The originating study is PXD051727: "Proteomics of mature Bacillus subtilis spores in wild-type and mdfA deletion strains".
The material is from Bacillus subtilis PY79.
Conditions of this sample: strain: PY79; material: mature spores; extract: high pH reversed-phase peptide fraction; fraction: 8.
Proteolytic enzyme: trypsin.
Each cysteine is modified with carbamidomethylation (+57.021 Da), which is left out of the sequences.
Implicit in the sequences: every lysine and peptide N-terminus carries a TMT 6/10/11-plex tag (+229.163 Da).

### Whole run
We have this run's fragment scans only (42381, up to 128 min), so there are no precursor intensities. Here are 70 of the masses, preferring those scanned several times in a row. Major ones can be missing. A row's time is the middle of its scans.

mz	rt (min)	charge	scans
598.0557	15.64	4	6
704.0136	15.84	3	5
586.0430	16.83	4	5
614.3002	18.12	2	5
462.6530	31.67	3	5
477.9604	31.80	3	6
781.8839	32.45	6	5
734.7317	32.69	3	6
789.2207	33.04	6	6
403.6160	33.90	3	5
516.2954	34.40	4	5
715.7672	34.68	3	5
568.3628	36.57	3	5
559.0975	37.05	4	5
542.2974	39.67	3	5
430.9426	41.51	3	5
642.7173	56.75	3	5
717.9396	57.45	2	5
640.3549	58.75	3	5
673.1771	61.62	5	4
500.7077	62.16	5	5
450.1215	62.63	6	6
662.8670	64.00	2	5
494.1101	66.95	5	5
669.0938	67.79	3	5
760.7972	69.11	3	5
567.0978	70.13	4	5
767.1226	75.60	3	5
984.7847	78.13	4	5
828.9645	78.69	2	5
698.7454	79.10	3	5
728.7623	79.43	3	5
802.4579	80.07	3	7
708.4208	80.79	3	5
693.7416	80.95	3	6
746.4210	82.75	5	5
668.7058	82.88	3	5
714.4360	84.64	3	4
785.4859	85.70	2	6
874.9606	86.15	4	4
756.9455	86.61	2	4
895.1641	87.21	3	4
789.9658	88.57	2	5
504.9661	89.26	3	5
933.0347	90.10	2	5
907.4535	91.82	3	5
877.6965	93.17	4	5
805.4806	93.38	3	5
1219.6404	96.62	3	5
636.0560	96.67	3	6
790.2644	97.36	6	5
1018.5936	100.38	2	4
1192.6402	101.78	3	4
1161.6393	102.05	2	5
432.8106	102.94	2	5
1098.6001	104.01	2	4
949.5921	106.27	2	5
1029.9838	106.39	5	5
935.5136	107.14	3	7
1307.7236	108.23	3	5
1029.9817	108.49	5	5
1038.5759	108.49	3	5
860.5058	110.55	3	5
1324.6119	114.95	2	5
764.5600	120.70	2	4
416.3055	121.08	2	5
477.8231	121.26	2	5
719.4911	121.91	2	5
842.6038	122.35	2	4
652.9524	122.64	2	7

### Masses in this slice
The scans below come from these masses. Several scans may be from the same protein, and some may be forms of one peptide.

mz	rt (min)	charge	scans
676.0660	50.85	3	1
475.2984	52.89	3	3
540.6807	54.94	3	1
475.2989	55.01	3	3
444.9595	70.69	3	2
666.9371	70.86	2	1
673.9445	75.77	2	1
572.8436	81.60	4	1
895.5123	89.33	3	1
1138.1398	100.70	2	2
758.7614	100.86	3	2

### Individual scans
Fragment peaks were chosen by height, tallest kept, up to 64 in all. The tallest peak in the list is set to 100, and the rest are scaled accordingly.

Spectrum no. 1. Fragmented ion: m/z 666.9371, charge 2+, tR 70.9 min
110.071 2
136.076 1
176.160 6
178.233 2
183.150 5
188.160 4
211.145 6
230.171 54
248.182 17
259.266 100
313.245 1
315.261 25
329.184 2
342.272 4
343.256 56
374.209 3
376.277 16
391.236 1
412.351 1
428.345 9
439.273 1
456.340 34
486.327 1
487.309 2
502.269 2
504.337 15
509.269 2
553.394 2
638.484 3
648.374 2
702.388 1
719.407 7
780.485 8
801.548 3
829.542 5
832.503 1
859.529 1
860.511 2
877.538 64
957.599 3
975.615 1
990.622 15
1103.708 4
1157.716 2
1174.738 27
Peak identities: 376.277 = y1, 504.337 = y2, 780.485 = y4, 877.538 = y5, 439.273 = y5++, 990.622 = y6, 343.256 = b1, 456.340 = b2, 553.394 = b3, 829.542 = b5, 957.599 = b6, 486.327 = y2-H2O, 487.309 = y2-NH3, 860.511 = y5-NH3, 315.261 = a1, 428.345 = a2, 801.548 = a5, 183.150 = internal-LP-CO, 211.145 = internal-LP, 374.209 = internal-PLY, 502.269 = internal-PLYQ, 136.076 = imm(Y), 230.171 = tag ion
Best match: LLPLYQK
Posterior probability: 99%
Competing matches: none
Source protein: Uncharacterized isochorismatase family protein PncA (pncA, O32091)

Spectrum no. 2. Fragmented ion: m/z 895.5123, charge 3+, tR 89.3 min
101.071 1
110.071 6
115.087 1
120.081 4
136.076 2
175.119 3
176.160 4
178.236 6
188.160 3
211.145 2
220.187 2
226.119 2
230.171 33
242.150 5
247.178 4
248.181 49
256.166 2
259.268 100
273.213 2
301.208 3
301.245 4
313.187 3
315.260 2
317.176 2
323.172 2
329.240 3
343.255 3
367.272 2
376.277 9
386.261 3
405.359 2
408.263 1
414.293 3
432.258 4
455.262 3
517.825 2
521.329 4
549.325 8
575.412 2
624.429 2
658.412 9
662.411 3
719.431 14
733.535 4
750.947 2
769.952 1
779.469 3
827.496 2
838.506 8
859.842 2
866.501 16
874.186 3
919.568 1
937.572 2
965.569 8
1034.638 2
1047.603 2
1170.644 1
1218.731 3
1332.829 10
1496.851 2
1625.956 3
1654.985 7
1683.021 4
Peak identities: 376.277 = y1, 733.535 = y2, 367.272 = y2++, 1034.638 = y4, 517.825 = y4++, 329.240 = b1, 386.261 = b2, 549.325 = b3, 662.411 = b4, 719.431 = b5, 866.501 = b6, 965.569 = b7, 1218.731 = y6-CH4SO, 301.245 = a1, 521.329 = a3, 838.506 = a6, 937.572 = a7, 323.172 = internal-PPQ, 101.071 = imm(Q), 120.081 = imm(F), 136.076 = imm(Y), 230.171 = tag ion
Best match: VGYIGFVPPQIM[Oxidation]TWDKK via the M+2 peak
Posterior probability: 65%
Competing matches: VGYIGFVPPQ[Deamidated]IM[Oxidation]TWDKK via the M+1 peak, 30%
Source protein: Trifunctional nucleotide phosphoesterase protein YfkN (yfkN, O34313)

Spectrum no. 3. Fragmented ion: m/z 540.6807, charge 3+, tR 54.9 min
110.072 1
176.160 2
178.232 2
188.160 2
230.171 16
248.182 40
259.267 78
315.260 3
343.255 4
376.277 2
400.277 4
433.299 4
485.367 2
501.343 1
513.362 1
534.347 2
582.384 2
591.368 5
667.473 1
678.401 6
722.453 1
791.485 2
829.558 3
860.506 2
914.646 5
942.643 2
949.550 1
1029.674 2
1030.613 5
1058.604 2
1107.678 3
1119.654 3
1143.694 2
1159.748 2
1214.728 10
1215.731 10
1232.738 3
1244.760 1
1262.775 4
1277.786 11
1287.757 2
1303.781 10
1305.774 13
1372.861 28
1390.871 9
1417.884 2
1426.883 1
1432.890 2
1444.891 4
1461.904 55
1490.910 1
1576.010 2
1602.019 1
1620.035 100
Peak identities: none
Best match: no confident match

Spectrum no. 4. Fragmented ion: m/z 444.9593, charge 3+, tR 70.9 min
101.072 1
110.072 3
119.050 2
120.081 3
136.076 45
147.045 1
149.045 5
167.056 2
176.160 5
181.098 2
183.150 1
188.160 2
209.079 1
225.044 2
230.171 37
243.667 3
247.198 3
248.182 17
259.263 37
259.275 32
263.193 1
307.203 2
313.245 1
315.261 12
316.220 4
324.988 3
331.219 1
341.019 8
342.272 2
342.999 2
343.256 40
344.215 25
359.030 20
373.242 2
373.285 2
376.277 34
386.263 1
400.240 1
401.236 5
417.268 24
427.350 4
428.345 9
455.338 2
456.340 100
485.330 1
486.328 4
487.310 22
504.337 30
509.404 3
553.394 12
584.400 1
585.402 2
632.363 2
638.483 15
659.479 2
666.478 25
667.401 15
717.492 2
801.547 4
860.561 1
Same neutral mass as scan 1, at another charge and at about the same time. Shared peaks include scan 1's b1, b2, b3, y1 and y2.
Peak identities: 376.277 = y1, 504.337 = y2, 667.401 = y3, 343.256 = b1, 456.340 = b2, 553.394 = b3, 666.478 = b4, 486.328 = y2-H2O, 487.310 = y2-NH3, 315.261 = a1, 428.345 = a2, 638.483 = a4, 101.072 = imm(Q), 136.076 = imm(Y), 230.171 = tag ion
Best match: LLPLYQK
Posterior probability: 99%
Competing matches: none
Source protein: Uncharacterized isochorismatase family protein PncA (pncA, O32091)

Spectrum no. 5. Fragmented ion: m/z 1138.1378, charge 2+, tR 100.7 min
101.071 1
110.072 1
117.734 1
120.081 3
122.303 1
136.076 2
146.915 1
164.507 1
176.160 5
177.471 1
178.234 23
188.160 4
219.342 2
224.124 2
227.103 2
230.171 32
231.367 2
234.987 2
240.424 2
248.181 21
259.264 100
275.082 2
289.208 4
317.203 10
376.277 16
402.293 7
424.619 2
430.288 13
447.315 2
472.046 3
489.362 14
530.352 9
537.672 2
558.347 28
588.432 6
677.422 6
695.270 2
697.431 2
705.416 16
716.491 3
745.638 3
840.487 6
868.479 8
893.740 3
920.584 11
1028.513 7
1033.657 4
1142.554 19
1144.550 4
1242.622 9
Peak identities: 376.277 = y1, 489.362 = y2, 588.432 = y3, 716.491 = y4, 920.584 = y6, 1033.657 = y7, 317.203 = b1, 430.288 = b2, 558.347 = b3, 705.416 = b4, 868.479 = b5, 1028.513 = b6, 1142.554 = b7, 289.208 = a1, 402.293 = a2, 530.352 = a3, 677.422 = a4, 840.487 = a5, 275.082 = internal-CN, 101.071 = imm(Q), 120.081 = imm(F), 136.076 = imm(Y), 230.171 = tag ion
Best match: SLQFYCNVIGFQVLK via the M+1 peak
Posterior probability: 95%
Competing matches: none
Source protein: Catechol-2,3-dioxygenase (catE, P54721)

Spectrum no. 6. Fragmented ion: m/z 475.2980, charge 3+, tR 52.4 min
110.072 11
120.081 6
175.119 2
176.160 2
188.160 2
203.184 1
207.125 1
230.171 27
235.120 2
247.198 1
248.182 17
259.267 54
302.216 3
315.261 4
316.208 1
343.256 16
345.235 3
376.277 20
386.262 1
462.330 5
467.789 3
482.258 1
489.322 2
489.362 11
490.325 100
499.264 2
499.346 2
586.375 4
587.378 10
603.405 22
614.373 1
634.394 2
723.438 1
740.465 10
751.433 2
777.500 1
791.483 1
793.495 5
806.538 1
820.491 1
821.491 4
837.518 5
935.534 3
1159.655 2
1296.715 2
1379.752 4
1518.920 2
Peak identities: 376.277 = y1, 489.362 = y2, 603.405 = y3, 740.465 = y4, 837.518 = y5, 467.789 = y6++, 343.256 = b1, 490.325 = b2, 587.378 = b3, 821.491 = b5, 935.534 = b6, 586.375 = y3-NH3, 723.438 = y4-NH3, 820.491 = y5-NH3, 315.261 = a1, 462.330 = a2, 793.495 = a5, 207.125 = internal-PH-CO, 235.120 = internal-PH, 110.072 = imm(H), 120.081 = imm(F), 230.171 = tag ion
Best match: LFPPHNIK
Posterior probability: 99%
Competing matches: none
Source protein: Uncharacterized isochorismatase family protein PncA (pncA, O32091)

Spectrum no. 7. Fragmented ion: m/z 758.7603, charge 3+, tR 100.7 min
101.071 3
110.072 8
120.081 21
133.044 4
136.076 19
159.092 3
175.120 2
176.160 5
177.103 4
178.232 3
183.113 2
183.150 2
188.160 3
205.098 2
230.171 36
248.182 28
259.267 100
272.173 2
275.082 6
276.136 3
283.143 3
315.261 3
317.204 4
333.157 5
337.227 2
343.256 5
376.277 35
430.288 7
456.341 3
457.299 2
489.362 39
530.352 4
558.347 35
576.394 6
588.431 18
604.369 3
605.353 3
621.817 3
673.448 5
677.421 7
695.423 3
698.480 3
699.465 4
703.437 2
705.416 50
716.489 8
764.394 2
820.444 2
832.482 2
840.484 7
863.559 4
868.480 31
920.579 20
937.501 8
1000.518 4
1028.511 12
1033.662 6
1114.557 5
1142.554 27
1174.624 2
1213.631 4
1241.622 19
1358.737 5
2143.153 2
Peak identities: 376.277 = y1, 489.362 = y2, 588.431 = y3, 716.489 = y4, 863.559 = y5, 920.579 = y6, 1033.662 = y7, 317.204 = b1, 430.288 = b2, 558.347 = b3, 705.416 = b4, 868.480 = b5, 1028.511 = b6, 1142.554 = b7, 1241.622 = b8, 698.480 = y4-H2O, 699.465 = y4-NH3, 530.352 = a3, 677.421 = a4, 840.484 = a5, 1000.518 = a6, 1114.557 = a7, 1213.631 = a8, 177.103 = internal-GF-CO, 205.098 = internal-GF, 275.082 = internal-CN, 276.136 = internal-QF, 333.157 = internal-GFQ, 101.071 = imm(Q), 120.081 = imm(F), 133.044 = imm(C(cam)), 136.076 = imm(Y), 230.171 = tag ion
Best match: SLQFYCNVIGFQVLK
Posterior probability: 99%
Competing matches: none
Source protein: Catechol-2,3-dioxygenase (catE, P54721)

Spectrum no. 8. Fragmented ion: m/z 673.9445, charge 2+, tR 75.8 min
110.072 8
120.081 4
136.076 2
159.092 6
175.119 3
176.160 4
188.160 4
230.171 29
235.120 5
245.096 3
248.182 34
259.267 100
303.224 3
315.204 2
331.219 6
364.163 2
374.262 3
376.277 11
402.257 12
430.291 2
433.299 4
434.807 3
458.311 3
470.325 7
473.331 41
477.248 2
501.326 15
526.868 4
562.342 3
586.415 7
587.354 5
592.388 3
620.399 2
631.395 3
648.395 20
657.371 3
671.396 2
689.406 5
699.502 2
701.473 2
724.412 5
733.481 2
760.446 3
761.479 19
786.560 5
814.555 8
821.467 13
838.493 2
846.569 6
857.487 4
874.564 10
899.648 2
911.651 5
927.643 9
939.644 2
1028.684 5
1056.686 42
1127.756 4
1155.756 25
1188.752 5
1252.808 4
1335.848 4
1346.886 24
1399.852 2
Peak identities: 376.277 = y1, 473.331 = y2, 586.415 = y3, 699.502 = y4, 846.569 = y5, 331.219 = b1, 402.257 = b2, 501.326 = b3, 648.395 = b4, 761.479 = b5, 874.564 = b6, 303.224 = a1, 374.262 = a2, 620.399 = a4, 733.481 = a5, 1346.886 = p, 120.081 = imm(F), 230.171 = tag ion
Best match: TAVFLLPK
Posterior probability: 99%
Competing matches: none
Source protein: Xylulose kinase (xylB, P39211)
Probably mixed in: SITTGAAGSWSLSNLAPR (3+, m/z 673.36): 175.119 = y1, 430.291 = b2, 657.371 = y6, 689.406 = b5, 760.446 = b6, 857.487 = y8

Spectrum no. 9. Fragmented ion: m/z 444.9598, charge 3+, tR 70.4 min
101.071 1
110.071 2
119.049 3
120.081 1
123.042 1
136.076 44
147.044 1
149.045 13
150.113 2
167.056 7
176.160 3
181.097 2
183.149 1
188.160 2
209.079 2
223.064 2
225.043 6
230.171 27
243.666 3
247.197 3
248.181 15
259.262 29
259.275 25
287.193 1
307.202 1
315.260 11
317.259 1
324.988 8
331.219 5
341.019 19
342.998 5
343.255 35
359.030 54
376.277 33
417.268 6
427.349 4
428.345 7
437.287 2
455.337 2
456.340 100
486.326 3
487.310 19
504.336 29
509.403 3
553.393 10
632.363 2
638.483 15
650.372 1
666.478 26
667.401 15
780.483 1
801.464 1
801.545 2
Same precursor as scan 4. The peaks in common include that scan's b1, b2, b3, b4, y1, y2 and y3.
Peak identities: 376.277 = y1, 504.336 = y2, 667.401 = y3, 780.483 = y4, 343.255 = b1, 456.340 = b2, 553.393 = b3, 666.478 = b4, 486.326 = y2-H2O, 487.310 = y2-NH3, 650.372 = y3-NH3, 315.260 = a1, 428.345 = a2, 638.483 = a4, 101.071 = imm(Q), 136.076 = imm(Y), 230.171 = tag ion
Best match: LLPLYQK
Posterior probability: 99%
Competing matches: none
Source protein: Uncharacterized isochorismatase family protein PncA (pncA, O32091)

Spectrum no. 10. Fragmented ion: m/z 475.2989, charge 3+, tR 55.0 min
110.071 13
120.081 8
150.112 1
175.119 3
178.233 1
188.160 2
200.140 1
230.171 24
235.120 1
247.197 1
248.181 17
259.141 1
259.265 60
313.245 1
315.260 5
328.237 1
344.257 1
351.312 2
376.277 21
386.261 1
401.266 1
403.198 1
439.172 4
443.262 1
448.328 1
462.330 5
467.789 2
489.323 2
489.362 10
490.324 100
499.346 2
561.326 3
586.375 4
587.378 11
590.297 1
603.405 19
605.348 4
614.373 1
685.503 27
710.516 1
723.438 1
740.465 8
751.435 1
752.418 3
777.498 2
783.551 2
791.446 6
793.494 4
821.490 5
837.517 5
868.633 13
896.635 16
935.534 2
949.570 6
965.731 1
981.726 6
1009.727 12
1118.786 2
Same precursor as scan 6, but 3 min later. Recurring here: that scan's b5, b6, y1, y2, y3, y4, y5 and y6++.
Peak identities: 376.277 = y1, 489.362 = y2, 603.405 = y3, 740.465 = y4, 837.517 = y5, 467.789 = y6++, 490.324 = b2, 587.378 = b3, 821.490 = b5, 935.534 = b6, 586.375 = y3-NH3, 723.438 = y4-NH3, 315.260 = a1, 462.330 = a2, 793.494 = a5, 235.120 = internal-PH, 110.071 = imm(H), 120.081 = imm(F), 230.171 = tag ion
Best match: LFPPHNIK
Posterior probability: 99%
Competing matches: none
Source protein: Uncharacterized isochorismatase family protein PncA (pncA, O32091)

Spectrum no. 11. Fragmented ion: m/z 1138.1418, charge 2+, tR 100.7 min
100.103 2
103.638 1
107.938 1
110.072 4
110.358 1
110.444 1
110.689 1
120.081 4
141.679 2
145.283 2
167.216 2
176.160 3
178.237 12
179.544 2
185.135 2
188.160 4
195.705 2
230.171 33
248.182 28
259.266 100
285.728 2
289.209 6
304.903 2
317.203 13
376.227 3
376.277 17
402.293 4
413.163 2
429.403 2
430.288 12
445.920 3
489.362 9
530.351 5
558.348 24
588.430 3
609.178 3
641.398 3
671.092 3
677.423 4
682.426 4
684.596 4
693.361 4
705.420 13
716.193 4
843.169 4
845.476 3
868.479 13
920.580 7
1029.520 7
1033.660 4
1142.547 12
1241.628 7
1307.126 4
Peak identities: 376.277 = y1, 489.362 = y2, 588.430 = y3, 920.580 = y6, 1033.660 = y7, 317.203 = b1, 430.288 = b2, 558.348 = b3, 705.420 = b4, 868.479 = b5, 1142.547 = b7, 1241.628 = b8, 289.209 = a1, 402.293 = a2, 530.351 = a3, 677.423 = a4, 120.081 = imm(F), 230.171 = tag ion
Best match: SLQFYCNVIGFQVLK via the M+1 peak
Posterior probability: 99%
Competing matches: none
Source protein: Catechol-2,3-dioxygenase (catE, P54721)

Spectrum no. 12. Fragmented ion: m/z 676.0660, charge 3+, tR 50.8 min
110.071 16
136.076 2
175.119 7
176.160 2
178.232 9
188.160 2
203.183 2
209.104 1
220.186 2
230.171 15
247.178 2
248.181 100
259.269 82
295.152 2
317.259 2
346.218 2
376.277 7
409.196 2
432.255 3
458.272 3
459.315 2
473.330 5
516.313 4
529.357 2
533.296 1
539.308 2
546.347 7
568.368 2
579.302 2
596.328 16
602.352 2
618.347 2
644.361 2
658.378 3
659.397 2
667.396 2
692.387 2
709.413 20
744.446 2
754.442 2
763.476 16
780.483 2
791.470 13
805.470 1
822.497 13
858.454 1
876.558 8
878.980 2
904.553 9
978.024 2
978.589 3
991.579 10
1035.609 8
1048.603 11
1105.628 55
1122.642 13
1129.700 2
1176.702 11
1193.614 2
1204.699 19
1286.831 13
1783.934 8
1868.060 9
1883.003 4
Peak identities: none
Best match: unidentified

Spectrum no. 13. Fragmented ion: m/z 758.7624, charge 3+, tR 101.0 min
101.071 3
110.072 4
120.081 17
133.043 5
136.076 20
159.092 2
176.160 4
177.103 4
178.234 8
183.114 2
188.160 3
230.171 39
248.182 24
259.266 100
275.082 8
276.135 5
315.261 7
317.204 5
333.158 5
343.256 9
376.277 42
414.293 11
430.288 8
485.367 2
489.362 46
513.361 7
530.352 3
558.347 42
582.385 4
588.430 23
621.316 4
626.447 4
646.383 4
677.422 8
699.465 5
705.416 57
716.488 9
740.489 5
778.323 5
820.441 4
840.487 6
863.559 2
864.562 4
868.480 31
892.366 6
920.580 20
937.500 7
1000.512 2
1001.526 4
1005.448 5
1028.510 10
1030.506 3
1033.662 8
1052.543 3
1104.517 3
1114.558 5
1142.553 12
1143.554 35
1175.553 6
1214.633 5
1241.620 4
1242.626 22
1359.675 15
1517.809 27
The same precursor as scan 7 and at about the same time. Shared peaks include scan 7's b8, y1, y2, y3, y4, y5, y6 and y7.
Peak identities: 376.277 = y1, 489.362 = y2, 588.430 = y3, 716.488 = y4, 863.559 = y5, 920.580 = y6, 1033.662 = y7, 317.204 = b1, 430.288 = b2, 558.347 = b3, 705.416 = b4, 868.480 = b5, 1028.510 = b6, 1142.553 = b7, 1241.620 = b8, 699.465 = y4-NH3, 530.352 = a3, 677.422 = a4, 840.487 = a5, 1000.512 = a6, 1114.558 = a7, 275.082 = internal-CN, 276.135 = internal-QF, 333.158 = internal-GFQ, 101.071 = imm(Q), 120.081 = imm(F), 133.043 = imm(C(cam)), 136.076 = imm(Y), 230.171 = tag ion
Best match: SLQFYCNVIGFQVLK
Posterior probability: 99%
Competing matches: none
Source protein: Catechol-2,3-dioxygenase (catE, P54721)

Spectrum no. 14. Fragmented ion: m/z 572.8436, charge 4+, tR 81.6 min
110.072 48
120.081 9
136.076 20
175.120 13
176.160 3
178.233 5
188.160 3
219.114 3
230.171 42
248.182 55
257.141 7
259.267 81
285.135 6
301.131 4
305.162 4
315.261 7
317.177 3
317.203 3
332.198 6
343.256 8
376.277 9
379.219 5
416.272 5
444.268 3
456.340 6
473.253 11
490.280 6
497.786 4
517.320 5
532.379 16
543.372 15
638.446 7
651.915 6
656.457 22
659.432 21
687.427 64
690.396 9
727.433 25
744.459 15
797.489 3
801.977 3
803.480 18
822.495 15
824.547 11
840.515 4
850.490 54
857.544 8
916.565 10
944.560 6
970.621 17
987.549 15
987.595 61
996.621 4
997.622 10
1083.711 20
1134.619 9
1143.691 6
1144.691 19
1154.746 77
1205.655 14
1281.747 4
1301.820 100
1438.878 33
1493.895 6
Peak identities: 376.277 = y1, 532.379 = y2, 744.459 = y4, 857.544 = y5, 970.621 = y6, 1083.711 = y7, 1154.746 = y8, 1301.820 = y9, 1438.878 = y10, 317.203 = b1, 416.272 = b2, 517.320 = b3, 687.427 = b5, 850.490 = b6, 987.549 = b7, 1134.619 = b8, 1205.655 = b9, 727.433 = y4-NH3, 840.515 = y5-NH3, 659.432 = a5, 822.495 = a6, 1144.691 = p++, 219.114 = internal-FA, 257.141 = internal-HF-CO, 285.135 = internal-HF, 301.131 = internal-YH, 332.198 = internal-FAI, 110.072 = imm(H), 120.081 = imm(F), 136.076 = imm(Y), 230.171 = tag ion
Best match: SVTGLYHFAILLPDRK
Posterior probability: 99%
Competing matches: none
Source protein: Catechol-2,3-dioxygenase (catE, P54721)
Probably mixed in: LLSIPAFR (2+, m/z 573.37): 175.120 = y1, 456.340 = b2, 490.280 = y4, 543.372 = b3, 656.457 = b4, 690.396 = y6, 803.480 = y7, 824.547 = b6

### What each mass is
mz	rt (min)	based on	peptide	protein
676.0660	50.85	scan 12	unknown	-
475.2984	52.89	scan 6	LFPPHNIK	pncA
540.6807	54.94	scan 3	unknown	-
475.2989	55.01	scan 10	LFPPHNIK	pncA
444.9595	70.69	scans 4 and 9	LLPLYQK	pncA
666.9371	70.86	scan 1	LLPLYQK	pncA
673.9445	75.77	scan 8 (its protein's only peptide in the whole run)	TAVFLLPK	xylB (rests on one peptide)
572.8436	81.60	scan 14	SVTGLYHFAILLPDRK	catE
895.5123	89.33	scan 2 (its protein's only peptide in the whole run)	VGYIGFVPPQIM[Oxidation]TWDKK via the M+2 peak (uncertain)	yfkN (rests on one peptide)
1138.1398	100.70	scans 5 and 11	SLQFYCNVIGFQVLK via the M+1 peak	catE
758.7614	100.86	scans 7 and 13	SLQFYCNVIGFQVLK	catE

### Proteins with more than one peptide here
- Scans 1, 4, 6, 9 and 10: 2 peptides of Uncharacterized isochorismatase family protein PncA (pncA, O32091). These scans cover residues 67-74 and 85-91 of its 183 residues.
- Scans 5, 7, 11, 13 and 14: 2 peptides of Catechol-2,3-dioxygenase (catE, P54721). These scans cover residues 23-37 and 69-84 of its 285 residues.